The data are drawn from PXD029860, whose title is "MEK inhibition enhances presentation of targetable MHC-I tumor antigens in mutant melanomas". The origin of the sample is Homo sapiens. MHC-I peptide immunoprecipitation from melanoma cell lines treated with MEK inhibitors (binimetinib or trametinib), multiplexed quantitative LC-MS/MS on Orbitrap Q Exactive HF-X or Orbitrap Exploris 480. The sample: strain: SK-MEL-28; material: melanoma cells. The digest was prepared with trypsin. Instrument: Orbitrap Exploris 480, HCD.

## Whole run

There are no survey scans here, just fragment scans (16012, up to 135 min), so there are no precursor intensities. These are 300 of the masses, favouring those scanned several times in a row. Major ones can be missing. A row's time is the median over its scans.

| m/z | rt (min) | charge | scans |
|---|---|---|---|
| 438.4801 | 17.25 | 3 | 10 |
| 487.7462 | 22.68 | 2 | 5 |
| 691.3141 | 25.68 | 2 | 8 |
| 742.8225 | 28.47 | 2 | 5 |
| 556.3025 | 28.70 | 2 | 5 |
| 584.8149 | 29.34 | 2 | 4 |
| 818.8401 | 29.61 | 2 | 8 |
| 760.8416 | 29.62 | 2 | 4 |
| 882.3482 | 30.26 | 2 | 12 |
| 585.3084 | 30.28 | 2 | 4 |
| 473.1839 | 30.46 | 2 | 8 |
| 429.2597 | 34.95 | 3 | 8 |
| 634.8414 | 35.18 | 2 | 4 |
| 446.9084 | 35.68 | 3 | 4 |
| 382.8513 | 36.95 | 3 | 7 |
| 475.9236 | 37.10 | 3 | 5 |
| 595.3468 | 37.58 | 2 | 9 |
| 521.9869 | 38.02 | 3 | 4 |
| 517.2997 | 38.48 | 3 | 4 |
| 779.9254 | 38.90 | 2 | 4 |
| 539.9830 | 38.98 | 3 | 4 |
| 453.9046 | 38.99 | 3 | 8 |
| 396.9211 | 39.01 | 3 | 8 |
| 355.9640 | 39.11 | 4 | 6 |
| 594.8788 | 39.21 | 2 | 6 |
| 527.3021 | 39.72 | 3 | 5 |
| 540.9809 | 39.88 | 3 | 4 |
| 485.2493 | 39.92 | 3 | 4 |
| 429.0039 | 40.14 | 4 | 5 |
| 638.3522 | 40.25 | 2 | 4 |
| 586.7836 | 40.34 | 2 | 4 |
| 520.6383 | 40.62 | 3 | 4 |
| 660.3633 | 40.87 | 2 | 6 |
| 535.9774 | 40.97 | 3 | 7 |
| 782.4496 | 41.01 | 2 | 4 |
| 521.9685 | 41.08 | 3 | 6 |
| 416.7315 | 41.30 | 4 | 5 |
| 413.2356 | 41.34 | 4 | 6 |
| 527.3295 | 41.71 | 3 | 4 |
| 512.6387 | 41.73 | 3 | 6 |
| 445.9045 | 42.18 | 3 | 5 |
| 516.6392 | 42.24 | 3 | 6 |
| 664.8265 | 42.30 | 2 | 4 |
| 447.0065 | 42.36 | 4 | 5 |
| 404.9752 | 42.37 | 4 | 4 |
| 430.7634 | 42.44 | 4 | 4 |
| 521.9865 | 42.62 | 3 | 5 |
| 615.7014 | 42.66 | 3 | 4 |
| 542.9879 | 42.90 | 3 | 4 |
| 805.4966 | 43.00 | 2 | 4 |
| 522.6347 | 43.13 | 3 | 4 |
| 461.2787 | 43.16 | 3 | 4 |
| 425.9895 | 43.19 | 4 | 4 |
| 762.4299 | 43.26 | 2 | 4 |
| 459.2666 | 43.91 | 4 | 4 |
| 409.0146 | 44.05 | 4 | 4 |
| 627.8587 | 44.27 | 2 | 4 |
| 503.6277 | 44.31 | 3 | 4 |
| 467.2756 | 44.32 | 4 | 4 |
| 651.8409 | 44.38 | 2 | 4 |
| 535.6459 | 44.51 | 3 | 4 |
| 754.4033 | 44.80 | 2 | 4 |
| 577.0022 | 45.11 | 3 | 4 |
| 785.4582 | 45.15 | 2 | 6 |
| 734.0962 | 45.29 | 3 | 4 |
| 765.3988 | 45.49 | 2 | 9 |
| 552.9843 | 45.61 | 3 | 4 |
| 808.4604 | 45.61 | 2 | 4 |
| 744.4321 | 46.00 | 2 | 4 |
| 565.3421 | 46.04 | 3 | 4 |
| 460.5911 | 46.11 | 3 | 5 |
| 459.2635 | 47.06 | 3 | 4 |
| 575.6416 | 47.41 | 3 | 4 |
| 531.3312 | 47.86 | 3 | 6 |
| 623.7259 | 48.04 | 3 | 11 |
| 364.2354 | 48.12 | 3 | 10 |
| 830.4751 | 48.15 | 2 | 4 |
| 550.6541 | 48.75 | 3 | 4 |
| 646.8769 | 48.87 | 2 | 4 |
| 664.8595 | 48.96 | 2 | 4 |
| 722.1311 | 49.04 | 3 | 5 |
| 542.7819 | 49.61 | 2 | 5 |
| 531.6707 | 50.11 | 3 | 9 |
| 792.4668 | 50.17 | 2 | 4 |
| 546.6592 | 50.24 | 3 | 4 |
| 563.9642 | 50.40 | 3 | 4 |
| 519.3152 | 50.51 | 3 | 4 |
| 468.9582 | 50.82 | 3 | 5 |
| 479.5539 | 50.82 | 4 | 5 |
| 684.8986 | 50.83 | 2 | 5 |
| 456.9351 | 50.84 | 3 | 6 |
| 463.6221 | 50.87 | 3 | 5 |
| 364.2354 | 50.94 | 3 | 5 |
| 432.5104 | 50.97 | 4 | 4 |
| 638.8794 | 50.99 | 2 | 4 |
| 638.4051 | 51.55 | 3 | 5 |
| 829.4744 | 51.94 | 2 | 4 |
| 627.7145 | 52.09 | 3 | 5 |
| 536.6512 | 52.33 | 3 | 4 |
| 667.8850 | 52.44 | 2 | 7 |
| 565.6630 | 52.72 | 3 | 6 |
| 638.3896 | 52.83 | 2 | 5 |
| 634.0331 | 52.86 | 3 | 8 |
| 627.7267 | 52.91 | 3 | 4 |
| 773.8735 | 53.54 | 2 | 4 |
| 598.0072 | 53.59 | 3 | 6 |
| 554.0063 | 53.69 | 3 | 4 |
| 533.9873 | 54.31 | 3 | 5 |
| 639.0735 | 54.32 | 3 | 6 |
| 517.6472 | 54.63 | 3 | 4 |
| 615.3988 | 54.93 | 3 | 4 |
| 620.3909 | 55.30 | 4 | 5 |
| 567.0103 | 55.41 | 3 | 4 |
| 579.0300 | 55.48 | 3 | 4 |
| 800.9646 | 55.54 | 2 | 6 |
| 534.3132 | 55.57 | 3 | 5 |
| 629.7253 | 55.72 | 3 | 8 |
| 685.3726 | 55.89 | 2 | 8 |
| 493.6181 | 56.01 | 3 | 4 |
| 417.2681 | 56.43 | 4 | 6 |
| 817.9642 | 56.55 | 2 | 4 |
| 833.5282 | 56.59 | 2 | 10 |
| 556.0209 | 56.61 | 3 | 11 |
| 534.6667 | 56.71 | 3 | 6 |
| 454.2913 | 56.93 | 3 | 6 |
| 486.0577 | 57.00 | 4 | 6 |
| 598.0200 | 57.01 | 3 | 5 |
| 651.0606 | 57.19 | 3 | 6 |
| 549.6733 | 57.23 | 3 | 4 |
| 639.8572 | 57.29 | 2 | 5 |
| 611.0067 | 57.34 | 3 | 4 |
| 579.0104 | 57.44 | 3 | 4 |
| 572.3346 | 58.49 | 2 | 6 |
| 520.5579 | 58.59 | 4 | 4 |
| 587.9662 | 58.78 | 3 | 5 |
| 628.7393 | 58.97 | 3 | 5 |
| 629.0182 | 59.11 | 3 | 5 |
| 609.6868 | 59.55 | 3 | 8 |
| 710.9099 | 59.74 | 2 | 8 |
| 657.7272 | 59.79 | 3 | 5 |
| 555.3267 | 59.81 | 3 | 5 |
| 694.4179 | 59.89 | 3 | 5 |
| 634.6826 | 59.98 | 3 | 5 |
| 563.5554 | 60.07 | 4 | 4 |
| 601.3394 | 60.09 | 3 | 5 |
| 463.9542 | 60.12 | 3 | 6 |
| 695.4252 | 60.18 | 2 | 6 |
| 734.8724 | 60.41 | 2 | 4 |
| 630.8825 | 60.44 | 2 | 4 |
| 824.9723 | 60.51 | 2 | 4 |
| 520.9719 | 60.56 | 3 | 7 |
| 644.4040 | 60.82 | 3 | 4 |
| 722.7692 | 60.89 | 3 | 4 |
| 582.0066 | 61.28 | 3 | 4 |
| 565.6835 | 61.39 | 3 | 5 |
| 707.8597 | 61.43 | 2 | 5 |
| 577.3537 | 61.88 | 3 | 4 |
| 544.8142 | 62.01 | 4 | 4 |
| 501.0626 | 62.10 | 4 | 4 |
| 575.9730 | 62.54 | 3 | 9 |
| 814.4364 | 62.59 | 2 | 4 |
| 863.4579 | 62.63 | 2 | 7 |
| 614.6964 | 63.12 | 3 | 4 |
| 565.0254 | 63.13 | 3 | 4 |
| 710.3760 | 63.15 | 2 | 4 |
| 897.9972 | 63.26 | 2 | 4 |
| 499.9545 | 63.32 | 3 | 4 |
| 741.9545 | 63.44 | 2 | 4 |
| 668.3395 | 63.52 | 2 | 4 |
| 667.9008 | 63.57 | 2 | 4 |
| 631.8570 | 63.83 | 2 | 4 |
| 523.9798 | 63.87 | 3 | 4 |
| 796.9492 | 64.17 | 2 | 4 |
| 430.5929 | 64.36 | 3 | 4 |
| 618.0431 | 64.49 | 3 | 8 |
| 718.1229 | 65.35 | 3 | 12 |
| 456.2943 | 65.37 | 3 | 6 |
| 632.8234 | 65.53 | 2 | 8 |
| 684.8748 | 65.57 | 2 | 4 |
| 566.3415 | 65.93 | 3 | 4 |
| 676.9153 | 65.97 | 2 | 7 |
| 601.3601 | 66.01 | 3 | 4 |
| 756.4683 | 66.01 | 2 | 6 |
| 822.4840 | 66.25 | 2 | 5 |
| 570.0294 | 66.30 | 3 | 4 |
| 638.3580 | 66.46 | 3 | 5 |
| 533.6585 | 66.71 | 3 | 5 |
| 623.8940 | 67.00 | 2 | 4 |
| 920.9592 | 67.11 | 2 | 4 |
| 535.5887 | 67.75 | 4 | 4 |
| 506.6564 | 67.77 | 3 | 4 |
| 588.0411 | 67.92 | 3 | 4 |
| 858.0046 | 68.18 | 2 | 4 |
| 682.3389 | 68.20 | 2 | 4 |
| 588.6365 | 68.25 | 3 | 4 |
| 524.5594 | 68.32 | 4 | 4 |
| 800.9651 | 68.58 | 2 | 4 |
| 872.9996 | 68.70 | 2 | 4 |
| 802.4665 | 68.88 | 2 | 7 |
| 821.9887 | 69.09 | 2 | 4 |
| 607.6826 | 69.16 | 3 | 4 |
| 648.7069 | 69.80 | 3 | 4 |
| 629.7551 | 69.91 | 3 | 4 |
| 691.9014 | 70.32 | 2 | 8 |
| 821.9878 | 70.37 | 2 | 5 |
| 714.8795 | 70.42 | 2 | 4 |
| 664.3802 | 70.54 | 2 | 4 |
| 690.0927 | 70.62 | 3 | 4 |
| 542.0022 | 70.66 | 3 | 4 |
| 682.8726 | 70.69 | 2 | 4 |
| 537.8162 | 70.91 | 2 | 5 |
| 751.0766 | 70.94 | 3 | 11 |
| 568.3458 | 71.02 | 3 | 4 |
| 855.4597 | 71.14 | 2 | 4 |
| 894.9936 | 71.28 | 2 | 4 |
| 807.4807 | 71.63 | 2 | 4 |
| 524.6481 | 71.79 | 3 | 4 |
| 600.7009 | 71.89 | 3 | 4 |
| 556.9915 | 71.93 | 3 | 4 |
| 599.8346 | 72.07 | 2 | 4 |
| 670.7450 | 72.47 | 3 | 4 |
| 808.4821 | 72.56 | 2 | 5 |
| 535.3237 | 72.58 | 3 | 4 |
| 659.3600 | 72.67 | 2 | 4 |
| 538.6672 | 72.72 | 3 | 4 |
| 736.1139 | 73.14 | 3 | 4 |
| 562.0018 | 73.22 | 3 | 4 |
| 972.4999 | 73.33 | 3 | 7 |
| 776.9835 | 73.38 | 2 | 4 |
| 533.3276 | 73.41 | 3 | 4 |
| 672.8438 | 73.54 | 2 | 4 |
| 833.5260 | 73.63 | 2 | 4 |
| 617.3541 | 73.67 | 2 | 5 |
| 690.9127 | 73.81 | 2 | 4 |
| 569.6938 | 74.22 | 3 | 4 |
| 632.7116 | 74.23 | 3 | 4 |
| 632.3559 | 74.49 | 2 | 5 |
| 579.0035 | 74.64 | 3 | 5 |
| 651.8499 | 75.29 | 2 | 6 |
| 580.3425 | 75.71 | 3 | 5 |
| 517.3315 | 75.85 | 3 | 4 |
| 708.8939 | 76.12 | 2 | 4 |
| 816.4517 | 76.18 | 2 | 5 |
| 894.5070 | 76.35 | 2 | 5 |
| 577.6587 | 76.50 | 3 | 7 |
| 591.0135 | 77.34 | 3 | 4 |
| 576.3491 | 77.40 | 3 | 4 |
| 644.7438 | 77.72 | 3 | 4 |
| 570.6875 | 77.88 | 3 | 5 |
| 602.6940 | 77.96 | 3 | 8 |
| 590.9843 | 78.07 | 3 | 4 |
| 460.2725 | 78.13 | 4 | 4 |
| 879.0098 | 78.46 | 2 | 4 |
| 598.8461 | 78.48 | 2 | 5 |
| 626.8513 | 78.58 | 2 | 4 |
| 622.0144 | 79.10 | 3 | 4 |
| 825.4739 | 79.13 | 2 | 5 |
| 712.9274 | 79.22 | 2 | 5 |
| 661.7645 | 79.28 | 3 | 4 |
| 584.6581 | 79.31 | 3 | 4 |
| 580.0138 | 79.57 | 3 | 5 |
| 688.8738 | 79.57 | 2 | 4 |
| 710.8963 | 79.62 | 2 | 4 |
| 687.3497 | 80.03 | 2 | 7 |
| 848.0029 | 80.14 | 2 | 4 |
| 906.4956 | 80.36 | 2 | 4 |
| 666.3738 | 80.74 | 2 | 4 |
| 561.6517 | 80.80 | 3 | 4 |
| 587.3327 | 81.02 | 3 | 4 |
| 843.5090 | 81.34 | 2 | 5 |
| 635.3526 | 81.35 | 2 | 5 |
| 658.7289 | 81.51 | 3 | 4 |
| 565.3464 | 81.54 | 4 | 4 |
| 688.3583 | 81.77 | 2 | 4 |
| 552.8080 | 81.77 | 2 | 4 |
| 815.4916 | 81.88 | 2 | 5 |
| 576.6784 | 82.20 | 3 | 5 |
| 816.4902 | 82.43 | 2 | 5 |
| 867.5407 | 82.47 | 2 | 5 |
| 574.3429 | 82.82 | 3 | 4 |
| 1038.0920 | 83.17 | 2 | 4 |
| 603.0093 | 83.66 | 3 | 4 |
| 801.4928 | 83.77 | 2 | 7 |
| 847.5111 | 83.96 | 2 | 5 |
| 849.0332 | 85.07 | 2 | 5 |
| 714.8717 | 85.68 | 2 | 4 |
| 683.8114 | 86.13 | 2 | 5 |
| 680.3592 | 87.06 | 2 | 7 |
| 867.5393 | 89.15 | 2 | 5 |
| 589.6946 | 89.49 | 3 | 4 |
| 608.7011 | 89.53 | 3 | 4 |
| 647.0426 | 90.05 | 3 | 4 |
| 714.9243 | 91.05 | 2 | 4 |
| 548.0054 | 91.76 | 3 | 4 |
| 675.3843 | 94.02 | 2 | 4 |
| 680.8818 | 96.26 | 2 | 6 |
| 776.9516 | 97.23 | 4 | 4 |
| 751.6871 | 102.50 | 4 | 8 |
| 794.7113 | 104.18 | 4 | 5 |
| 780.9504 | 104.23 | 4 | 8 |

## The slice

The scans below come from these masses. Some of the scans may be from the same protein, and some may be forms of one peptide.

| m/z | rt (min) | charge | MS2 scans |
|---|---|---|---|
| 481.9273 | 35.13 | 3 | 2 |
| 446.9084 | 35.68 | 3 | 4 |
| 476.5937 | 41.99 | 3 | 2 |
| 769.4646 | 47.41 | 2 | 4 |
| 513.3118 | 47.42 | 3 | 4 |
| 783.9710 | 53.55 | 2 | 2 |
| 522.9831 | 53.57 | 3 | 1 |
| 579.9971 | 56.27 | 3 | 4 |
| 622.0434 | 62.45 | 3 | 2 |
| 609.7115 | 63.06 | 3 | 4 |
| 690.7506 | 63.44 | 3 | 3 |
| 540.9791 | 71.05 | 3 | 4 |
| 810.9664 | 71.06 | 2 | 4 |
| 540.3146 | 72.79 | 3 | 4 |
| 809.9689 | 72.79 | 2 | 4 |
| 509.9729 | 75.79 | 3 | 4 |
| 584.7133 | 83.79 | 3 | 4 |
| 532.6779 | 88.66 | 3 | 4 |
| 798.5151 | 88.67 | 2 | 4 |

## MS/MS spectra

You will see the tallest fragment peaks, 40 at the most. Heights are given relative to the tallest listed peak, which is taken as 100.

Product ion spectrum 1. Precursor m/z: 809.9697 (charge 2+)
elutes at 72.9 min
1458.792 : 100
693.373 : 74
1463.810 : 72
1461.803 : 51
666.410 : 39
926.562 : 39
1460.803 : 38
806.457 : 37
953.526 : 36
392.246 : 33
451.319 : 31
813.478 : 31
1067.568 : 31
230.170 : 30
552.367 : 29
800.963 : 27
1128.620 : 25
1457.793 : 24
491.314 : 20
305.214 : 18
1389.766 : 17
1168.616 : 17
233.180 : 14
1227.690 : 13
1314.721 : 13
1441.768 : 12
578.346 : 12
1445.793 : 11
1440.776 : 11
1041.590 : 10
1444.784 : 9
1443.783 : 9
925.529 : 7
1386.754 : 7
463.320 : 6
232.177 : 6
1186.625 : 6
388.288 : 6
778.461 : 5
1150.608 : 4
Peptide: (+304.21)-SVSDLFNTK(+304.21), 0.99
Protein: Nesprin-2 (SYNE2, Q8WXH0)
Interpreted peaks:
305.214	cleaved tag
392.246	b1+
451.319	y1+
463.320	a2+
491.314	b2+
552.367	y2+
578.346	b3+
666.410	y3+
693.373	b4+
778.461	a5+
800.963	precursor-H2O++
806.457	b5+
813.478	y4+
925.529	a6+
926.562	y5+
953.526	b6+
1041.590	y6+
1067.568	b7+
1128.620	y7+
1150.608	b8-H2O+
1168.616	b8+
1227.690	y8+

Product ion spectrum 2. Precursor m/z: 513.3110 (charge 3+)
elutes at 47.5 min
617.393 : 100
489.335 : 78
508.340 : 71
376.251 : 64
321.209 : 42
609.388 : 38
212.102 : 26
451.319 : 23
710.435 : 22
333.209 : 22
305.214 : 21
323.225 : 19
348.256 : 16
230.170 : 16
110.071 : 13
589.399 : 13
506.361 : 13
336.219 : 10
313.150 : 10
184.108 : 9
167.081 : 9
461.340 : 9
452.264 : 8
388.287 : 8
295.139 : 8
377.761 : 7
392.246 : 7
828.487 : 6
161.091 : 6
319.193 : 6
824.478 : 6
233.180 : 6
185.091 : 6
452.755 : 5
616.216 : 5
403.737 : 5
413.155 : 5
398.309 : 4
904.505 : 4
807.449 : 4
Peptide: (+304.21)-AIQPNTTGK(+304.21), 0.99
Protein: Moesin (MSN, P26038) (or a close relative)
Interpreted peaks:
184.108	internal PN-CO
212.102	internal PN
295.139	internal PNT-H2O
305.214	cleaved tag
313.150	internal PNT
348.256	a1+
376.251	b1+
403.737	y5-H2O++
451.319	y1+
452.264	y6-H2O++
452.755	y6-NH3++
461.340	a2+
489.335	b2+
508.340	y2+
589.399	a3+
609.388	y3+
617.393	b3+
710.435	y4+
807.449	y5-NH3+
824.478	y5+
828.487	b5+
904.505	y6-NH3+

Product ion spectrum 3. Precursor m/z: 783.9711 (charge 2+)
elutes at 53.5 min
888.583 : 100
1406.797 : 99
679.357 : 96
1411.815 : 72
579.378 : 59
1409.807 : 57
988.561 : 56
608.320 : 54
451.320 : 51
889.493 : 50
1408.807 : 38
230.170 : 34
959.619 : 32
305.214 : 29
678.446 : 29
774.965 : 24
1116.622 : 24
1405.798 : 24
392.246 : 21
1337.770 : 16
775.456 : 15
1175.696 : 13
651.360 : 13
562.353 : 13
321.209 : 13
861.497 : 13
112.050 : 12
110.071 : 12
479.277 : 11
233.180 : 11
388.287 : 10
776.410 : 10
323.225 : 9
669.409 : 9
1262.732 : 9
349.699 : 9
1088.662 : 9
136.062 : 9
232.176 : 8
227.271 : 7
Peptide: (+304.21)-SSEAPLVQK(+304.21), 0.99
Protein: Nesprin-2 (SYNE2, Q8WXH0)
Interpreted peaks:
305.214	cleaved tag
392.246	b1+
451.320	y1+
479.277	b2+
562.353	y2-NH3+
579.378	y2+
608.320	b3+
651.360	a4+
678.446	y3+
679.357	b4+
774.965	precursor-H2O++
775.456	precursor-NH3++
776.410	b5+
861.497	a6+
888.583	y5+
889.493	b6+
959.619	y6+
988.561	b7+
1088.662	y7+
1116.622	b8+
1175.696	y8+

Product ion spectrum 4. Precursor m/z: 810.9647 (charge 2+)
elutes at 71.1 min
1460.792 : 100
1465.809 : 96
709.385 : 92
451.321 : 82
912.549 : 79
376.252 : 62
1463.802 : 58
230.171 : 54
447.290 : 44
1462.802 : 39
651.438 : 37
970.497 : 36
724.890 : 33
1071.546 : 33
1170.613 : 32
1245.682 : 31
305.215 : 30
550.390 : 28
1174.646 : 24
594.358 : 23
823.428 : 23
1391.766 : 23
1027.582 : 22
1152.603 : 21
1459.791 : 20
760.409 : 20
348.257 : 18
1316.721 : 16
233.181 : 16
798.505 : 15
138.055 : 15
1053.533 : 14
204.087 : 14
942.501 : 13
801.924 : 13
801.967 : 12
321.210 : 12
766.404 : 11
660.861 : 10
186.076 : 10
Peptide: (+304.21)-AAFDGGFTVK(+304.21), 0.99
Protein: Lon protease homolog 2, peroxisomal (LONP2, Q86WA8)
Interpreted peaks:
305.215	cleaved tag
348.257	a1+
376.252	b1+
447.290	b2+
451.321	y1+
550.390	y2+
594.358	b3+
651.438	y3+
709.385	b4+
766.404	b5+
798.505	y4+
801.967	precursor-H2O++
823.428	b6+
912.549	y6+
942.501	a7+
970.497	b7+
1027.582	y7+
1053.533	b8-H2O+
1071.546	b8+
1152.603	b9-H2O+
1170.613	b9+
1174.646	y8+
1245.682	y9+

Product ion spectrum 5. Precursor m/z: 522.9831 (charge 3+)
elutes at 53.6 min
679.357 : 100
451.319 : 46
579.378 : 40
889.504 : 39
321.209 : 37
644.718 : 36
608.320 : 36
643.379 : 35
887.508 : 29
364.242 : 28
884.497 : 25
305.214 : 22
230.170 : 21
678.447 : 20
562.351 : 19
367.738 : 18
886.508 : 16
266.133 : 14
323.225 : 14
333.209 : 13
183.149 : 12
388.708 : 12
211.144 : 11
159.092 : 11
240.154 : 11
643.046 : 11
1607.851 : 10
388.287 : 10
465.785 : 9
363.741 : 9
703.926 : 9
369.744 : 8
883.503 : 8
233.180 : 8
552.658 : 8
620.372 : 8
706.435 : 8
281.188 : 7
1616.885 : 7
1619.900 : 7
The same neutral mass as scan 3, at another charge and at about the same time. Recurring here: that scan's b3+, b4+, y1+, y2+ and y3+.
Peptide: (+304.21)-SSEAPLVQK(+304.21), 0.99
Protein: Nesprin-2 (SYNE2, Q8WXH0)
Interpreted peaks:
305.214	cleaved tag
451.319	y1+
562.351	y2-NH3+
579.378	y2+
608.320	b3+
678.447	y3+
679.357	b4+

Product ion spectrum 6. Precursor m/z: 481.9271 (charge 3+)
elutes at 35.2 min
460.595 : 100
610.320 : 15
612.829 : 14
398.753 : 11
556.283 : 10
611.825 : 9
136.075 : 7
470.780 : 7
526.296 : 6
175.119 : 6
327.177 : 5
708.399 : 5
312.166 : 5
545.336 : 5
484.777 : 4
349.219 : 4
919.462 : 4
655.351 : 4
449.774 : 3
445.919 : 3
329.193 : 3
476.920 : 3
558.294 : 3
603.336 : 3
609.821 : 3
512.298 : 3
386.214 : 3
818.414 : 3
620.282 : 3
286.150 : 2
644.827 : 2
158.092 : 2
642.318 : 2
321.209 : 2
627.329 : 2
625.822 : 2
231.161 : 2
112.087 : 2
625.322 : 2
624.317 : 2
Peptide: (+304.21)-RTYVGSM(+15.99)PGR, 0.99
Protein: Lon protease homolog 2, peroxisomal (LONP2, Q86WA8)
Interpreted peaks:
112.087	R-NH3 immonium
136.075	Y immonium
158.092	y1-NH3+
175.119	y1+
231.161	b1++
312.166	y3-NH3+
329.193	y3+
460.595	precursor-CH4SO+++
484.777	b6++
545.336	b2-NH3+
556.283	y6-CH4SO+
558.294	b7++
620.282	y6+
655.351	y7-CH4SO+
708.399	b3-NH3+
818.414	y8-CH4SO+
919.462	y9-CH4SO+

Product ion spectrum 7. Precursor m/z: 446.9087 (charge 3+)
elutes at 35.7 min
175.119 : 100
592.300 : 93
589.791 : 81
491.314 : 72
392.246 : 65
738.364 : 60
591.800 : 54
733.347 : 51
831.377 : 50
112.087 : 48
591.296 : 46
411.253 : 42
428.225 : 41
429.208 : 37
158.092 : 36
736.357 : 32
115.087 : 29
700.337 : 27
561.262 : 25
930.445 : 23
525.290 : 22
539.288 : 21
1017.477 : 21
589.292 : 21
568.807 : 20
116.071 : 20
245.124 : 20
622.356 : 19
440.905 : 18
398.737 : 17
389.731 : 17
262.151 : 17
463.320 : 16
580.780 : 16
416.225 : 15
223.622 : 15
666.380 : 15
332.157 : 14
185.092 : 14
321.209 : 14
Peptide: (+304.21)-SVMRDPSSR, 0.99
Protein: DNA replication licensing factor MCM5 (MCM5, P33992)
Interpreted peaks:
112.087	R-NH3 immonium
158.092	y1-NH3+
175.119	y1+
185.092	internal PS
223.622	y4++
245.124	y2-NH3+
262.151	y2+
332.157	y3-NH3+
389.731	b4++
392.246	b1+
428.225	y4-H2O+
429.208	y4-NH3+
440.905	precursor-H2O+++
463.320	a2+
491.314	b2+
539.288	b7++
561.262	y5+
622.356	b3+
700.337	y6-NH3+
831.377	y7-NH3+
930.445	y8-NH3+

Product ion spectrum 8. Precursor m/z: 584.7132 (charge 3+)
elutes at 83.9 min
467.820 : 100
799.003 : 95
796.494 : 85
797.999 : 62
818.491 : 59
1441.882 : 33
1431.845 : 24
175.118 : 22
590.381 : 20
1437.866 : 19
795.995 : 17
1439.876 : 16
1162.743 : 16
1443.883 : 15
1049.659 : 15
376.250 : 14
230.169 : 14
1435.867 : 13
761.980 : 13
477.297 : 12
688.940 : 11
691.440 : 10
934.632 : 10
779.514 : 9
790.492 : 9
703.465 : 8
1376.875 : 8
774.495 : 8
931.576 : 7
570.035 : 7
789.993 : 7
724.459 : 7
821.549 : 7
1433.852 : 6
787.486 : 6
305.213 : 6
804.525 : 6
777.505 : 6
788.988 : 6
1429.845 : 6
Peptide: (+304.21)-ATIIDILTK(+304.21)R, 0.99
Protein: Annexin A1 (ANXA1, P04083)
Interpreted peaks:
175.118	y1+
305.213	cleaved tag
376.250	b1+
467.820	y5++
477.297	b2+
590.381	b3+
688.940	y9++
691.440	y3-NH3+
703.465	b4+
790.492	a5+
804.525	y4-NH3+
818.491	b5+
821.549	y4+
931.576	b6+
934.632	y5+
1049.659	y6+
1162.743	y7+
1376.875	y9+

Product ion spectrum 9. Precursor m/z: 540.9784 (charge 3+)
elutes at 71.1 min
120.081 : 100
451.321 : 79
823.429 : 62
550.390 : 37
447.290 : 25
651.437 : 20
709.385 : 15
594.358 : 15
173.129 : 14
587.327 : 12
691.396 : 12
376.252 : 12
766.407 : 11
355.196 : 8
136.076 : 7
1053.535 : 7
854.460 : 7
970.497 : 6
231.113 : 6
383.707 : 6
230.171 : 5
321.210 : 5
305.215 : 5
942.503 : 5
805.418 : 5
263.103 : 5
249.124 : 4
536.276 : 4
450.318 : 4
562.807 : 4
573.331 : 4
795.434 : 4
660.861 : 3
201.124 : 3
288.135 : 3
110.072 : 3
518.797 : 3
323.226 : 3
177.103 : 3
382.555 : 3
Same neutral mass as scan 4, in a different charge state and at about the same time. The peaks in common include scan 4's b3+, b4+, b5+, b6+, b7+, y1+, y2+ and y3+.
Peptide: (+304.21)-AAFDGGFTVK(+304.21), 0.99
Protein: Lon protease homolog 2, peroxisomal (LONP2, Q86WA8)
Interpreted peaks:
120.081	F immonium
173.129	internal TV-CO
201.124	internal TV
231.113	internal FT-H2O
249.124	internal FT
263.103	internal FD
305.215	cleaved tag
376.252	b1+
447.290	b2+
451.321	y1+
550.390	y2+
594.358	b3+
651.437	y3+
709.385	b4+
766.407	b5+
795.434	a6+
805.418	b6-H2O+
823.429	b6+
942.503	a7+
970.497	b7+
1053.535	b8-H2O+

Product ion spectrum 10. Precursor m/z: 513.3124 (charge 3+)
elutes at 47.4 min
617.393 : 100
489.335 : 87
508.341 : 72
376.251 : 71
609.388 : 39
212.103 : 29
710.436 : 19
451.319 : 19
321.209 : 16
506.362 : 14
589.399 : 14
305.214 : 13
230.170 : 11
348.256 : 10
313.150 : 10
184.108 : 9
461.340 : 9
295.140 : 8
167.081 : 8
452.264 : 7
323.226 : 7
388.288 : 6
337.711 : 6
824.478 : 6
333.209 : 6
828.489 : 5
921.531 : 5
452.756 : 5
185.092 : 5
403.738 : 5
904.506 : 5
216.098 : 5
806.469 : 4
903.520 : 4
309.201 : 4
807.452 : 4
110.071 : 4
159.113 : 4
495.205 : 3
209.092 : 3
Same precursor as scan 2 and at about the same time. Recurring here: scan 2's b2+, b3+, b5+, y1+, y2+, y3+, y4+ and y5+.
Peptide: (+304.21)-AIQPNTTGK(+304.21), 0.99
Protein: Moesin (MSN, P26038) (or a close relative)
Interpreted peaks:
184.108	internal PN-CO
212.103	internal PN
216.098	internal NT
295.140	internal PNT-H2O
305.214	cleaved tag
313.150	internal PNT
348.256	a1+
376.251	b1+
403.738	y5-H2O++
451.319	y1+
452.264	y6-H2O++
452.756	y6-NH3++
461.340	a2+
489.335	b2+
508.341	y2+
589.399	a3+
609.388	y3+
617.393	b3+
710.436	y4+
806.469	y5-H2O+
807.452	y5-NH3+
824.478	y5+
828.489	b5+
903.520	y6-H2O+
904.506	y6-NH3+
921.531	y6+

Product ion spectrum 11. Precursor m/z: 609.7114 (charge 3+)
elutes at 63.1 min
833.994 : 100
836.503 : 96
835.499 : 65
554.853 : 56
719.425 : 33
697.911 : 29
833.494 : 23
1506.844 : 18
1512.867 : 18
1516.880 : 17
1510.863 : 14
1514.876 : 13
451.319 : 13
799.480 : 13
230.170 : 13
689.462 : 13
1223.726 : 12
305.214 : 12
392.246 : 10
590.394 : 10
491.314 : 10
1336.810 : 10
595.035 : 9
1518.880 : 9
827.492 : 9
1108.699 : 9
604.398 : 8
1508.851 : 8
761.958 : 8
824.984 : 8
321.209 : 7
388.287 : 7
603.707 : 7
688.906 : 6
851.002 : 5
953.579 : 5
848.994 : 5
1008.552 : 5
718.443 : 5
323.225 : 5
Peptide: (+304.21)-SVIDTSTIVRK(+304.21), 0.99
Protein: Striatin (STRN, O43815)
Interpreted peaks:
305.214	cleaved tag
392.246	b1+
451.319	y1+
491.314	b2+
554.853	y7++
590.394	y2-NH3+
603.707	precursor-H2O+++
604.398	b3+
688.906	b10++
689.462	y3-NH3+
718.443	y10++
719.425	b4+
1008.552	b7+
1108.699	y7+
1223.726	y8+
1336.810	y9+

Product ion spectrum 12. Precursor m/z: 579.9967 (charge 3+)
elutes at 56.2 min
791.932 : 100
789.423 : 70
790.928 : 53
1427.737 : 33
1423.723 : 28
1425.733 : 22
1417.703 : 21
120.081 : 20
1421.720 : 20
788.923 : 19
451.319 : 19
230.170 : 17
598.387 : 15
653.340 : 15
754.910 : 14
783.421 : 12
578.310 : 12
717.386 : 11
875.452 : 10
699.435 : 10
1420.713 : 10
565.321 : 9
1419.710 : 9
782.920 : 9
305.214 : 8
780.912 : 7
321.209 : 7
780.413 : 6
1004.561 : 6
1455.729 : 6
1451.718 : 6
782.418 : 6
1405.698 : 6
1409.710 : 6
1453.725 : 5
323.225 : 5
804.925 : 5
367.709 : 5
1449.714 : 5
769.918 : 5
Peptide: (+304.21)-GTDRTGFTFK(+304.21), 0.99
Protein: DNA replication licensing factor MCM5 (MCM5, P33992)
Interpreted peaks:
120.081	F immonium
305.214	cleaved tag
367.709	b4++
451.319	y1+
578.310	b3+
598.387	y2+
699.435	y3+
717.386	b4-NH3+
875.452	b6-NH3+

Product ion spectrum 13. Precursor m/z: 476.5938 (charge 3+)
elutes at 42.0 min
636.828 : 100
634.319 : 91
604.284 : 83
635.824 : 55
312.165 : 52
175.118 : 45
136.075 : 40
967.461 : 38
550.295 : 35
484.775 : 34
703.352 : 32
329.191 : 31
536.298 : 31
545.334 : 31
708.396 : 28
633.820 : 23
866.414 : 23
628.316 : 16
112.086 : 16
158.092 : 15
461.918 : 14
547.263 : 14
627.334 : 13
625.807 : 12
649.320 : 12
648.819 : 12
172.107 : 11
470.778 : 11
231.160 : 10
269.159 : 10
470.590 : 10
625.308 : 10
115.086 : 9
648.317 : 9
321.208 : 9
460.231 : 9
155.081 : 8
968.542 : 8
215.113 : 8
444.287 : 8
Against scan 6, this peptide measures about 16.00 Da lighter. The peaks in common include scan 6's b1++, b6++, y1+ and y3+. Moved by the same mass, divided by the ion's charge: scan 6's b7++ to 550.295, y6+ to 604.284.
Peptide: (+304.21)-RTYVGSMPGR, 0.99
Protein: Lon protease homolog 2, peroxisomal (LONP2, Q86WA8)
Interpreted peaks:
112.086	R-NH3 immonium
136.075	Y immonium
155.081	internal PG
158.092	y1-NH3+
175.118	y1+
215.113	y2-NH3+
231.160	b1++
312.165	y3-NH3+
329.191	y3+
460.231	y4+
470.590	precursor-H2O+++
484.775	b6++
545.334	b2-NH3+
547.263	y5+
550.295	b7++
604.284	y6+
627.334	b9++
703.352	y7+
708.396	b3-NH3+
866.414	y8+
967.461	y9+
968.542	b6+

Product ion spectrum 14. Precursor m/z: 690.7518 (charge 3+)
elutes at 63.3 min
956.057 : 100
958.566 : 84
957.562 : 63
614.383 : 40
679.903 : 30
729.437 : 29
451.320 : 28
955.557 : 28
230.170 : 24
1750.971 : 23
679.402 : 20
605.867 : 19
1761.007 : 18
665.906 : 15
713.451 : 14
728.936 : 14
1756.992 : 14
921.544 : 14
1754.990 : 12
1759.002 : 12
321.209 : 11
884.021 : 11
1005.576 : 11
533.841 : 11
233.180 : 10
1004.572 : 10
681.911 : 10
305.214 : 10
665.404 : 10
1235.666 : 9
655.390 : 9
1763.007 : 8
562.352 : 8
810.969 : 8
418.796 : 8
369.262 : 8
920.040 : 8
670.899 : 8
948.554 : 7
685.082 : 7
Peptide: (+304.21)-K(+304.21)VTEGSFVYK(+304.21), 0.99
Protein: Rab GDP dissociation inhibitor beta (GDI2, P50395)
Interpreted peaks:
305.214	cleaved tag
369.262	b1++
418.796	b2++
451.320	y1+
533.841	b4++
562.352	b5++
605.867	b6++
614.383	y2+
679.402	b7++
679.903	b7++ M+1
685.082	precursor-NH3+++
713.451	y3+
728.936	b8++
1004.572	y6+
1005.576	y6+ M+1

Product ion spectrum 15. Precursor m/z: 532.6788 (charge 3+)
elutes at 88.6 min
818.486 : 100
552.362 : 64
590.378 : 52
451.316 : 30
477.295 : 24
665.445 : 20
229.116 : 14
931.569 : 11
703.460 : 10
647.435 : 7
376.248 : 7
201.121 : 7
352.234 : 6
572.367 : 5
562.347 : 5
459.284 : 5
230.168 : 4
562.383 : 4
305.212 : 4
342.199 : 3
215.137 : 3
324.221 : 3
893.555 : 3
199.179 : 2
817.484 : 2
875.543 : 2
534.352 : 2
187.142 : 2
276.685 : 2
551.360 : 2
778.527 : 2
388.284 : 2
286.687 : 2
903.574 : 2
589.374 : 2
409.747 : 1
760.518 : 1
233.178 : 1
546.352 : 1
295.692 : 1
Compared with scan 8, the neutral mass is about 156.10 Da lighter. The peaks in common include scan 8's b1+, b2+, b3+, b4+, b5+ and b6+. Shifted by that mass: that scan's y4+ to 665.445 (y3+ here), y5+ to 778.527 (y4+ here), y6+ to 893.555 (y5+ here).
Peptide: (+304.21)-ATIIDILTK(+304.21), 0.99
Protein: Annexin A1 (ANXA1, P04083)
Interpreted peaks:
187.142	internal TI-CO
201.121	internal ID-CO
215.137	internal TI
229.116	internal ID
276.685	y2++
305.212	cleaved tag
324.221	y3-H2O++
342.199	internal IID
376.248	b1+
451.316	y1+
459.284	b2-H2O+
477.295	b2+
534.352	y2-H2O+
551.360	y7-H2O++
552.362	y2+
562.383	a3+
572.367	b3-H2O+
590.378	b3+
647.435	y3-H2O+
665.445	y3+
703.460	b4+
760.518	y4-H2O+
778.527	y4+
818.486	b5+
875.543	y5-H2O+
893.555	y5+
903.574	a6+
931.569	b6+

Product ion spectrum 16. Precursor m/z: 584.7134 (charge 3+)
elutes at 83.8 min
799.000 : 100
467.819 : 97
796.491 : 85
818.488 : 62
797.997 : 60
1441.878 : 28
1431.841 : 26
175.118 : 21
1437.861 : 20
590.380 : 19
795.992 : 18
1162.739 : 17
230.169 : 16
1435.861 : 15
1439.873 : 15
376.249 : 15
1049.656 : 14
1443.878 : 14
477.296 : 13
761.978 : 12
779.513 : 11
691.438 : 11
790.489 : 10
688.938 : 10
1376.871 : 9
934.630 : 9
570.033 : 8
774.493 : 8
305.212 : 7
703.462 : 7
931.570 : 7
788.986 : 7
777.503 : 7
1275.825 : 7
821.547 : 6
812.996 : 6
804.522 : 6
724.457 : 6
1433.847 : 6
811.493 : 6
The same precursor as scan 8 and at about the same time. The peaks in common include scan 8's y1+, y4+, y5+, y5++, y6+, y7+, y9+ and y9++.
Peptide: (+304.21)-ATIIDILTK(+304.21)R, 0.99
Protein: Annexin A1 (ANXA1, P04083)
Interpreted peaks:
175.118	y1+
305.212	cleaved tag
376.249	b1+
467.819	y5++
477.296	b2+
590.380	b3+
688.938	y9++
691.438	y3-NH3+
703.462	b4+
790.489	a5+
804.522	y4-NH3+
818.488	b5+
821.547	y4+
931.570	b6+
934.630	y5+
1049.656	y6+
1162.739	y7+
1275.825	y8+
1376.871	y9+

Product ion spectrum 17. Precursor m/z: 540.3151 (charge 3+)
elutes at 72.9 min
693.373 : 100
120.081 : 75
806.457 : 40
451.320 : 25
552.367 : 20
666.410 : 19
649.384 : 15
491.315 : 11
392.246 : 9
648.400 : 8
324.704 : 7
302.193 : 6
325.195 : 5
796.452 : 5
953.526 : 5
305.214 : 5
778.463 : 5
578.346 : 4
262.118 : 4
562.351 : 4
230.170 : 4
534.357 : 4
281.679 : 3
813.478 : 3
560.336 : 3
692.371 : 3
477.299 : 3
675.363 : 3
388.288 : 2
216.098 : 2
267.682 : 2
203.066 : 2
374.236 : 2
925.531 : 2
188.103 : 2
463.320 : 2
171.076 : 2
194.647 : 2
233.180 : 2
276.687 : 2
Same neutral mass as scan 1, in a different charge state and at about the same time. Recurring here: scan 1's b3+, b4+, b5+, b6+, y1+, y2+, y3+ and y4+.
Peptide: (+304.21)-SVSDLFNTK(+304.21), 0.99
Protein: Nesprin-2 (SYNE2, Q8WXH0)
Interpreted peaks:
120.081	F immonium
188.103	internal NT-CO
203.066	internal SD
216.098	internal NT
262.118	internal FN
267.682	y2-H2O++
276.687	y2++
305.214	cleaved tag
324.704	y3-H2O++
325.195	y3-NH3++
392.246	b1+
451.320	y1+
463.320	a2+
491.315	b2+
534.357	y2-H2O+
552.367	y2+
560.336	b3-H2O+
578.346	b3+
648.400	y3-H2O+
649.384	y3-NH3+
666.410	y3+
675.363	b4-H2O+
693.373	b4+
778.463	a5+
796.452	y4-NH3+
806.457	b5+
813.478	y4+
925.531	a6+
953.526	b6+

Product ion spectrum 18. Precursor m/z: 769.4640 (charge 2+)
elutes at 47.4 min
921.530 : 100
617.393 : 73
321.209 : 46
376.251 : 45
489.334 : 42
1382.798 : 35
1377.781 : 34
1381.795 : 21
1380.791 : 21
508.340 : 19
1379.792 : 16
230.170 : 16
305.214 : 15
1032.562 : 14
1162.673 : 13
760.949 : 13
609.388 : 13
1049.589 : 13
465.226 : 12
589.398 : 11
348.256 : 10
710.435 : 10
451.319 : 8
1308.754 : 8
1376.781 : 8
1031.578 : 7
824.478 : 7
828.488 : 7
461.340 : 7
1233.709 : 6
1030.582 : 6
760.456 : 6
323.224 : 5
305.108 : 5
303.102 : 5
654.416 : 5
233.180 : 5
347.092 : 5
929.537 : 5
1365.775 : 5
The same neutral mass as scan 10, in a different charge state and at about the same time. The peaks in common include scan 10's b3+, b5+, y1+, y2+, y3+, y4+, y5+ and y6+.
Peptide: (+304.21)-AIQPNTTGK(+304.21), 0.99
Protein: Moesin (MSN, P26038) (or a close relative)
Interpreted peaks:
305.214	cleaved tag
348.256	a1+
376.251	b1+
451.319	y1+
461.340	a2+
489.334	b2+
508.340	y2+
589.398	a3+
609.388	y3+
617.393	b3+
710.435	y4+
760.456	precursor-H2O++
760.949	precursor-NH3++
824.478	y5+
828.488	b5+
921.530	y6+
929.537	b6+
1030.582	b7+
1031.578	y7-H2O+
1032.562	y7-NH3+
1049.589	y7+
1162.673	y8+

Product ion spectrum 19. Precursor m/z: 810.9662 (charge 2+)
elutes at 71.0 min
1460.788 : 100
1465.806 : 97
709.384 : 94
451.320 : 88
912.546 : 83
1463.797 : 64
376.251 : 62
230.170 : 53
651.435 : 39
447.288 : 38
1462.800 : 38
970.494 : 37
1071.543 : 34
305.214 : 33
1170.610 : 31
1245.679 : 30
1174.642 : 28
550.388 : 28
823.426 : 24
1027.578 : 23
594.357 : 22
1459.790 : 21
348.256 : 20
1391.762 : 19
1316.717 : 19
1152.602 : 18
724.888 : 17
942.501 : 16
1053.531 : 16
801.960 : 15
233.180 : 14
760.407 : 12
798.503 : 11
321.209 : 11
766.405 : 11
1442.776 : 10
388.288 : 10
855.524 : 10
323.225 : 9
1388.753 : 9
The same precursor as scan 4 and at about the same time. Shared peaks include that scan's y1+, y2+, y3+, y4+, y6+, y7+, y8+ and y9+.
Peptide: (+304.21)-AAFDGGFTVK(+304.21), 0.99
Protein: Lon protease homolog 2, peroxisomal (LONP2, Q86WA8)
Interpreted peaks:
305.214	cleaved tag
348.256	a1+
376.251	b1+
447.288	b2+
451.320	y1+
550.388	y2+
594.357	b3+
651.435	y3+
709.384	b4+
766.405	b5+
798.503	y4+
801.960	precursor-H2O++
823.426	b6+
855.524	y5+
912.546	y6+
942.501	a7+
970.494	b7+
1027.578	y7+
1053.531	b8-H2O+
1071.543	b8+
1152.602	b9-H2O+
1170.610	b9+
1174.642	y8+
1245.679	y9+

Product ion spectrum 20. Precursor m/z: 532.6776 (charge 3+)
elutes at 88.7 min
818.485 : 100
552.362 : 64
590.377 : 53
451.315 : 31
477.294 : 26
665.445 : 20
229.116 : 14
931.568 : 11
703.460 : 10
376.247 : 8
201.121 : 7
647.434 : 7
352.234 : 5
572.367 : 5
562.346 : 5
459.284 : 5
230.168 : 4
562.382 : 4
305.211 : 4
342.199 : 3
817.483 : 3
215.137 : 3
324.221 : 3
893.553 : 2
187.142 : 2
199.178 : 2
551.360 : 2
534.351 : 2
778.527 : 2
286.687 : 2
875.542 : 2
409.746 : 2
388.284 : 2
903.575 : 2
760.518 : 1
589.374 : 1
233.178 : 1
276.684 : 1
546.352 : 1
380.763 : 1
The same precursor as scan 15 and at about the same time. The peaks in common include that scan's b5+, b6+, y1+, y2+, y2++, y3+, y4+ and y5+.
Peptide: (+304.21)-ATIIDILTK(+304.21), 0.99
Protein: Annexin A1 (ANXA1, P04083)
Interpreted peaks:
187.142	internal TI-CO
201.121	internal ID-CO
215.137	internal TI
229.116	internal ID
276.684	y2++
305.211	cleaved tag
324.221	y3-H2O++
342.199	internal IID
376.247	b1+
380.763	y4-H2O++
451.315	y1+
459.284	b2-H2O+
477.294	b2+
534.351	y2-H2O+
551.360	y7-H2O++
552.362	y2+
562.382	a3+
572.367	b3-H2O+
590.377	b3+
647.434	y3-H2O+
665.445	y3+
703.460	b4+
760.518	y4-H2O+
778.527	y4+
818.485	b5+
875.542	y5-H2O+
893.553	y5+
903.575	a6+
931.568	b6+

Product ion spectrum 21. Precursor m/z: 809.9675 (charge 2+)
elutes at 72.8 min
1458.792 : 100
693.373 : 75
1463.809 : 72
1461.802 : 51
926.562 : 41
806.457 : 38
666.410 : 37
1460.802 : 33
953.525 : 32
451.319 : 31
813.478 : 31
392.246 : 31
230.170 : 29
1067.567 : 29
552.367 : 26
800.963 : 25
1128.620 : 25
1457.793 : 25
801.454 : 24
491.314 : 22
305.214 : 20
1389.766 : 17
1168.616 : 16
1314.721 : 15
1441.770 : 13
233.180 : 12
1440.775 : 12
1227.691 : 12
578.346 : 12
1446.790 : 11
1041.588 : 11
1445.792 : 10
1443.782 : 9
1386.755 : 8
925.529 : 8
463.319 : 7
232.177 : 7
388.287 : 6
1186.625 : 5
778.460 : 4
Same neutral mass as scan 17, at another charge and at about the same time. Shared peaks include that scan's b3+, b4+, b5+, b6+, y1+, y2+, y3+ and y4+.
Peptide: (+304.21)-SVSDLFNTK(+304.21), 0.99
Protein: Nesprin-2 (SYNE2, Q8WXH0)
Interpreted peaks:
305.214	cleaved tag
392.246	b1+
451.319	y1+
463.319	a2+
491.314	b2+
552.367	y2+
578.346	b3+
666.410	y3+
693.373	b4+
778.460	a5+
800.963	precursor-H2O++
801.454	precursor-NH3++
806.457	b5+
813.478	y4+
925.529	a6+
926.562	y5+
953.525	b6+
1041.588	y6+
1067.567	b7+
1128.620	y7+
1168.616	b8+
1227.691	y8+

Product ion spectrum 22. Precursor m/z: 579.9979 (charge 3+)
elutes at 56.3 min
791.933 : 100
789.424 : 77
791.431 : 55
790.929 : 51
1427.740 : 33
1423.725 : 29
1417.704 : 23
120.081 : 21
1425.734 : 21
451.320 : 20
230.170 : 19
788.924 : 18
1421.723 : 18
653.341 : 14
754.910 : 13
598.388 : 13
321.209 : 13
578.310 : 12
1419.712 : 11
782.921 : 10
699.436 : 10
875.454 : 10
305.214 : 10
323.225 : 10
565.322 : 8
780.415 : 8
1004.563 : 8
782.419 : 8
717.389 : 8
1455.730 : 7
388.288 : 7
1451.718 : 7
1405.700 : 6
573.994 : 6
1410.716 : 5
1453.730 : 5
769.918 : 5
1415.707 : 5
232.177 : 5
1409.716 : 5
The same precursor as scan 12 and at about the same time. The peaks in common include scan 12's b3+, y1+, y2+ and y3+.
Peptide: (+304.21)-GTDRTGFTFK(+304.21), 0.90
Protein: DNA replication licensing factor MCM5 (MCM5, P33992)
Interpreted peaks:
120.081	F immonium
305.214	cleaved tag
451.320	y1+
573.994	precursor-H2O+++
578.310	b3+
598.388	y2+
699.436	y3+
717.389	b4-NH3+
875.454	b6-NH3+

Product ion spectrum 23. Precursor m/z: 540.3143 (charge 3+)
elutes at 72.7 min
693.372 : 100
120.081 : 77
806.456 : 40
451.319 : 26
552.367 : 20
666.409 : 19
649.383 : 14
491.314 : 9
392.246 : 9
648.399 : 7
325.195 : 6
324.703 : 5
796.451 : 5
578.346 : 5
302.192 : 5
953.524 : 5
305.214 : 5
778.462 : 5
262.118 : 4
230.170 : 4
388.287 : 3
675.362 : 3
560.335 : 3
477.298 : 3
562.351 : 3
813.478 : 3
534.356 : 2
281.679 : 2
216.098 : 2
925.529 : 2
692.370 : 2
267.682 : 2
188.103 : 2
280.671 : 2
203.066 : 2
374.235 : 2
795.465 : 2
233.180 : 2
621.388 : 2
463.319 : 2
Same neutral mass as scan 21, in a different charge state and at about the same time. Shared peaks include that scan's b3+, b4+, b5+, b6+, y1+, y2+, y3+ and y4+.
Peptide: (+304.21)-SVSDLFNTK(+304.21), 0.99
Protein: Nesprin-2 (SYNE2, Q8WXH0)
Interpreted peaks:
120.081	F immonium
188.103	internal NT-CO
203.066	internal SD
216.098	internal NT
262.118	internal FN
267.682	y2-H2O++
305.214	cleaved tag
324.703	y3-H2O++
325.195	y3-NH3++
392.246	b1+
451.319	y1+
463.319	a2+
491.314	b2+
534.356	y2-H2O+
552.367	y2+
560.335	b3-H2O+
578.346	b3+
648.399	y3-H2O+
649.383	y3-NH3+
666.409	y3+
675.362	b4-H2O+
693.372	b4+
778.462	a5+
795.465	y4-H2O+
796.451	y4-NH3+
806.456	b5+
813.478	y4+
925.529	a6+
953.524	b6+

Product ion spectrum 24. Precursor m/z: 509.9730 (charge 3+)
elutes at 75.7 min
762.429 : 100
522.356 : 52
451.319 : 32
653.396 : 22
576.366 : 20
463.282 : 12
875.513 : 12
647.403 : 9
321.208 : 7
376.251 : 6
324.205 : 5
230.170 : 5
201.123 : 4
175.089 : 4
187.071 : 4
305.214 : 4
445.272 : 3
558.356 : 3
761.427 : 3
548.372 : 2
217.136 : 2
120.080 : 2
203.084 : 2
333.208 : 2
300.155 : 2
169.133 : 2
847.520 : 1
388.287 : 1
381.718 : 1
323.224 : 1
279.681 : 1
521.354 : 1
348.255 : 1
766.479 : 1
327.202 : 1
Peptide: (+304.21)-ITQDLMAK(+304.21), 0.98
Protein: Splicing factor, suppressor of white-apricot homolog (SFSWAP, Q12872)
Interpreted peaks:
175.089	internal MA-CO
203.084	internal MA
305.214	cleaved tag
327.202	y3++
451.319	y1+
522.356	y2+
647.403	b3+
653.396	y3+
762.429	b4+
766.479	y4+
847.520	a5+
875.513	b5+

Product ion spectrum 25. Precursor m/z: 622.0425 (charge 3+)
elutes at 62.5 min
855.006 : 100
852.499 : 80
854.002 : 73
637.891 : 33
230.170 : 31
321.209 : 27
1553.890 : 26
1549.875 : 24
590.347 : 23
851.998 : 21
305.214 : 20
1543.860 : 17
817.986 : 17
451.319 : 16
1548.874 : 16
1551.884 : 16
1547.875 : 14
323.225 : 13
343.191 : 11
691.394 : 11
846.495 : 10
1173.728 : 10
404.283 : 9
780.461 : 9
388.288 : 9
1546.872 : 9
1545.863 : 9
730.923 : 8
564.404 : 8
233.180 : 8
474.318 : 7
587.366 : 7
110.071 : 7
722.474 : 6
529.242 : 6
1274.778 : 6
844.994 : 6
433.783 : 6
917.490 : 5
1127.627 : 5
Peptide: (+304.21)-VADTPENLRLK(+304.21), 0.99
Protein: LIM and SH3 domain protein 1 (LASP1, Q14847) (or a close relative)
Interpreted peaks:
305.214	cleaved tag
404.283	b1+
451.319	y1+
474.318	y5++
564.404	y2+
587.366	y7++
590.347	b3+
637.891	y8++
691.394	b4+
730.923	y10++
917.490	b6+
1173.728	y7+
1274.778	y8+

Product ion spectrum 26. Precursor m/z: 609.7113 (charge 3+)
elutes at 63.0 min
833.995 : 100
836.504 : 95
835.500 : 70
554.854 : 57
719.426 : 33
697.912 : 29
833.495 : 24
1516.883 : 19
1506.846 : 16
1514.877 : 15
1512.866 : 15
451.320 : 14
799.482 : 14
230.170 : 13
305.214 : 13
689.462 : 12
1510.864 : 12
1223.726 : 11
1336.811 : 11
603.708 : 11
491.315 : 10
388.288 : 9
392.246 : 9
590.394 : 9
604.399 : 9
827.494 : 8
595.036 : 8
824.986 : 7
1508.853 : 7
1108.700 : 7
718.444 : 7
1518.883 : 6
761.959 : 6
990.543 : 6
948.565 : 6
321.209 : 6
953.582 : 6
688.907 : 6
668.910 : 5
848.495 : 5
The same precursor as scan 11 and at about the same time. Recurring here: scan 11's b4+, b10++, y1+, y7+, y7++, y8+, y9+ and y10++.
Peptide: (+304.21)-SVIDTSTIVRK(+304.21), 0.99
Protein: Striatin (STRN, O43815)
Interpreted peaks:
305.214	cleaved tag
392.246	b1+
451.320	y1+
491.315	b2+
554.854	y7++
590.394	y2-NH3+
603.708	precursor-H2O+++
604.399	b3+
668.910	y9++
688.907	b10++
689.462	y3-NH3+
718.444	y10++
719.426	b4+
990.543	b7-H2O+
1108.700	y7+
1223.726	y8+
1336.811	y9+

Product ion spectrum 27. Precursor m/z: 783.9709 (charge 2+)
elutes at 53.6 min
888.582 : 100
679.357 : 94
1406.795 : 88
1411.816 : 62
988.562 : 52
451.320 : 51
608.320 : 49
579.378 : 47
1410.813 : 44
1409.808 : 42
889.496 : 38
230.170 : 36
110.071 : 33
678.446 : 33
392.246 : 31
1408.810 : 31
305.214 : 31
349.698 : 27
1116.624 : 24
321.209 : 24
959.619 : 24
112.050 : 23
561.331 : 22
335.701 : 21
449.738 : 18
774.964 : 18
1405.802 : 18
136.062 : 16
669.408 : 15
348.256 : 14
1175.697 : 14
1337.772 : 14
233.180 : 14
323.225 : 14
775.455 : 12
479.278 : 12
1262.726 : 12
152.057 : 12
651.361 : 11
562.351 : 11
Same neutral mass as scan 5, in a different charge state and at about the same time. Shared peaks include that scan's b3+, b4+, y1+, y2+ and y3+.
Peptide: (+304.21)-SSEAPLVQK(+304.21), 0.99
Protein: Nesprin-2 (SYNE2, Q8WXH0)
Interpreted peaks:
305.214	cleaved tag
392.246	b1+
451.320	y1+
479.278	b2+
562.351	y2-NH3+
579.378	y2+
608.320	b3+
651.361	a4+
678.446	y3+
679.357	b4+
774.964	precursor-H2O++
775.455	precursor-NH3++
888.582	y5+
889.496	b6+
959.619	y6+
988.562	b7+
1116.624	b8+
1175.697	y8+

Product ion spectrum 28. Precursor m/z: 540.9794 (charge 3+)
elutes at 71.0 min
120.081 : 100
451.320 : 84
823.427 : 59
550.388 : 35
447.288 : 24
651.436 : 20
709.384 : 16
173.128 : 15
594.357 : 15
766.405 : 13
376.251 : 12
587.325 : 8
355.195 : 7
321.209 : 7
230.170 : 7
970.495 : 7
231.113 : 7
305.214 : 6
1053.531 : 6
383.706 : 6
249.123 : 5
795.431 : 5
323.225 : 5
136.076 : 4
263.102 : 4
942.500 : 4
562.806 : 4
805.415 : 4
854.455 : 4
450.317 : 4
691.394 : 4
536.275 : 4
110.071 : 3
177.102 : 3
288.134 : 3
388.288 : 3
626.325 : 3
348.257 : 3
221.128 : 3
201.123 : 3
Same neutral mass as scan 19, at another charge and at about the same time. The peaks in common include scan 19's b3+, b4+, b5+, b6+, b7+, y1+, y2+ and y3+.
Peptide: (+304.21)-AAFDGGFTVK(+304.21), 0.99
Protein: Lon protease homolog 2, peroxisomal (LONP2, Q86WA8)
Interpreted peaks:
120.081	F immonium
173.128	internal TV-CO
201.123	internal TV
221.128	internal FT-CO
231.113	internal FT-H2O
249.123	internal FT
263.102	internal FD
305.214	cleaved tag
348.257	a1+
376.251	b1+
447.288	b2+
451.320	y1+
550.388	y2+
594.357	b3+
651.436	y3+
709.384	b4+
766.405	b5+
795.431	a6+
805.415	b6-H2O+
823.427	b6+
942.500	a7+
970.495	b7+
1053.531	b8-H2O+

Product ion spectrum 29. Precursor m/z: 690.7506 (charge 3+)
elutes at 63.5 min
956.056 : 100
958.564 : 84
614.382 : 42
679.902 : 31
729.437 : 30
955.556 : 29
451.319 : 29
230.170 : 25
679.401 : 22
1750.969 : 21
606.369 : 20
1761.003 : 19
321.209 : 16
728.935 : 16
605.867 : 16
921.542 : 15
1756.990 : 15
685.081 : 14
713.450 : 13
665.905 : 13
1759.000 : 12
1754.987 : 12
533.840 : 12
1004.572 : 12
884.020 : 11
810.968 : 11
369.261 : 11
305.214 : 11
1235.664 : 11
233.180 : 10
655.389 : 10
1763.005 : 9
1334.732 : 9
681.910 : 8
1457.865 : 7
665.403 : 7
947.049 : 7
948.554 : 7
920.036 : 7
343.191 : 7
Same precursor as scan 14 and at about the same time. Shared peaks include that scan's b4++, b6++, b7++, b8++, y1+, y2+, y3+ and y6+.
Peptide: (+304.21)-K(+304.21)VTEGSFVYK(+304.21), 0.99
Protein: Rab GDP dissociation inhibitor beta (GDI2, P50395)
Interpreted peaks:
305.214	cleaved tag
369.261	b1++
451.319	y1+
533.840	b4++
605.867	b6++
606.369	b6++ M+1
614.382	y2+
679.401	b7++
679.902	b7++ M+1
685.081	precursor-NH3+++
713.450	y3+
728.935	b8++
1004.572	y6+

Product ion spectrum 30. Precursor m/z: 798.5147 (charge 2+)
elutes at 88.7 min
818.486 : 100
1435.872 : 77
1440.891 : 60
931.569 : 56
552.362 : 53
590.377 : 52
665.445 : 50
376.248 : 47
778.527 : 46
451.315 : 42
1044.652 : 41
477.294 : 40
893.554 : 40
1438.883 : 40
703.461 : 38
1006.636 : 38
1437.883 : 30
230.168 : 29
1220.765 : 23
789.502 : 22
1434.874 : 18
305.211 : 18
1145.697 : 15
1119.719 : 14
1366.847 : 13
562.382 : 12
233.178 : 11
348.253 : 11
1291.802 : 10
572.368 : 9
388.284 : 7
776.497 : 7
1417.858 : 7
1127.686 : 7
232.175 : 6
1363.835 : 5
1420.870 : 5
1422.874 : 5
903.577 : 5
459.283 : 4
Same neutral mass as scan 15, in a different charge state and at about the same time. Recurring here: scan 15's b4+, b5+, b6+, y1+, y2+, y3+, y4+ and y5+.
Peptide: (+304.21)-ATIIDILTK(+304.21), 0.99
Protein: Annexin A1 (ANXA1, P04083)
Interpreted peaks:
305.211	cleaved tag
348.253	a1+
376.248	b1+
451.315	y1+
459.283	b2-H2O+
477.294	b2+
552.362	y2+
562.382	a3+
572.368	b3-H2O+
590.377	b3+
665.445	y3+
703.461	b4+
778.527	y4+
789.502	precursor-H2O++
818.486	b5+
893.554	y5+
903.577	a6+
931.569	b6+
1006.636	y6+
1044.652	b7+
1119.719	y7+
1127.686	b8-H2O+
1145.697	b8+
1220.765	y8+

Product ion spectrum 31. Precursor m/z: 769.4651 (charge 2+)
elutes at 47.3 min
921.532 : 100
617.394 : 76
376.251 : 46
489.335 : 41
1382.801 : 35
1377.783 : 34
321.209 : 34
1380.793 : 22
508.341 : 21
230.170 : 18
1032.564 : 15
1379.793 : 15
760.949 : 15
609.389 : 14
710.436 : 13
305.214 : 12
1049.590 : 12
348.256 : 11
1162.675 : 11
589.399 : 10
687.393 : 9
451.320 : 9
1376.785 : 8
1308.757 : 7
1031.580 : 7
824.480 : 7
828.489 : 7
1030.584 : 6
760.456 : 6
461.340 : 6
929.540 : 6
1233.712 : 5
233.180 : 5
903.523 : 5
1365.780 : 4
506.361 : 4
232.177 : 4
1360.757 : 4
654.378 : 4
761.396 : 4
The same neutral mass as scan 10, in a different charge state and at about the same time. The peaks in common include that scan's b3+, b5+, y1+, y2+, y3+, y4+, y5+ and y6+.
Peptide: (+304.21)-AIQPNTTGK(+304.21), 0.99
Protein: Moesin (MSN, P26038) (or a close relative)
Interpreted peaks:
305.214	cleaved tag
348.256	a1+
376.251	b1+
451.320	y1+
461.340	a2+
489.335	b2+
508.341	y2+
589.399	a3+
609.389	y3+
617.394	b3+
710.436	y4+
760.456	precursor-H2O++
760.949	precursor-NH3++
824.480	y5+
828.489	b5+
903.523	y6-H2O+
921.532	y6+
929.540	b6+
1030.584	b7+
1031.580	y7-H2O+
1032.564	y7-NH3+
1049.590	y7+
1162.675	y8+

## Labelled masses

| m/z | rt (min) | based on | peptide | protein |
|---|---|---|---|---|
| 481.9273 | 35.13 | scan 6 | (+304.21)-RTYVGSM(+15.99)PGR | LONP2 |
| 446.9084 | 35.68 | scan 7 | (+304.21)-SVMRDPSSR | MCM5 |
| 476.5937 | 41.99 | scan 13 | (+304.21)-RTYVGSMPGR | LONP2 |
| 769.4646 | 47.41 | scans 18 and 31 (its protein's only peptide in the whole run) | (+304.21)-AIQPNTTGK(+304.21) | MSN (or a close relative) (rests on one peptide) |
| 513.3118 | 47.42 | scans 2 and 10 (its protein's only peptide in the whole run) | (+304.21)-AIQPNTTGK(+304.21) | MSN (or a close relative) (rests on one peptide) |
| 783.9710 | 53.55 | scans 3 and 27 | (+304.21)-SSEAPLVQK(+304.21) | SYNE2 |
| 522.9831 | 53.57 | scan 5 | (+304.21)-SSEAPLVQK(+304.21) | SYNE2 |
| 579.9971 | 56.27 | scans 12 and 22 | (+304.21)-GTDRTGFTFK(+304.21) | MCM5 |
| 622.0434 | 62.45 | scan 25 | (+304.21)-VADTPENLRLK(+304.21) | LASP1 (or a close relative) |
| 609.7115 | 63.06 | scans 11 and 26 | (+304.21)-SVIDTSTIVRK(+304.21) | STRN |
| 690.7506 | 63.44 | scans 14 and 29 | (+304.21)-K(+304.21)VTEGSFVYK(+304.21) | GDI2 |
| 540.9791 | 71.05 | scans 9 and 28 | (+304.21)-AAFDGGFTVK(+304.21) | LONP2 |
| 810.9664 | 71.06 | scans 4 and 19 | (+304.21)-AAFDGGFTVK(+304.21) | LONP2 |
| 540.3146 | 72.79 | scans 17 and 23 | (+304.21)-SVSDLFNTK(+304.21) | SYNE2 |
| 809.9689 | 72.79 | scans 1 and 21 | (+304.21)-SVSDLFNTK(+304.21) | SYNE2 |
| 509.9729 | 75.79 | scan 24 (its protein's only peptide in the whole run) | (+304.21)-ITQDLMAK(+304.21) | SFSWAP (rests on one peptide) |
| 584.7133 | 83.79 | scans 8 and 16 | (+304.21)-ATIIDILTK(+304.21)R | ANXA1 |
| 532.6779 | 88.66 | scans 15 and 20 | (+304.21)-ATIIDILTK(+304.21) | ANXA1 |
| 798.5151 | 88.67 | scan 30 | (+304.21)-ATIIDILTK(+304.21) | ANXA1 |

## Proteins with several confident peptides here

- Scans 1, 3, 5, 17, 21, 23 and 27: 2 peptides of Nesprin-2 (SYNE2, Q8WXH0). These scans cover residues 1820-1828 and 2106-2114 of its 6885 residues.
- Scans 4, 6, 9, 13, 19 and 28: 2 peptides of Lon protease homolog 2, peroxisomal (LONP2, Q86WA8). These scans cover residues 415-424 and 833-842 of its 852 residues.
- Scans 7, 12 and 22: 2 peptides of DNA replication licensing factor MCM5 (MCM5, P33992). These scans cover residues 45-54 and 417-425 of its 734 residues.
- Scans 8, 15, 16, 20 and 30: 2 peptides of Annexin A1 (ANXA1, P04083). These scans cover residues 63-72 of its 346 residues.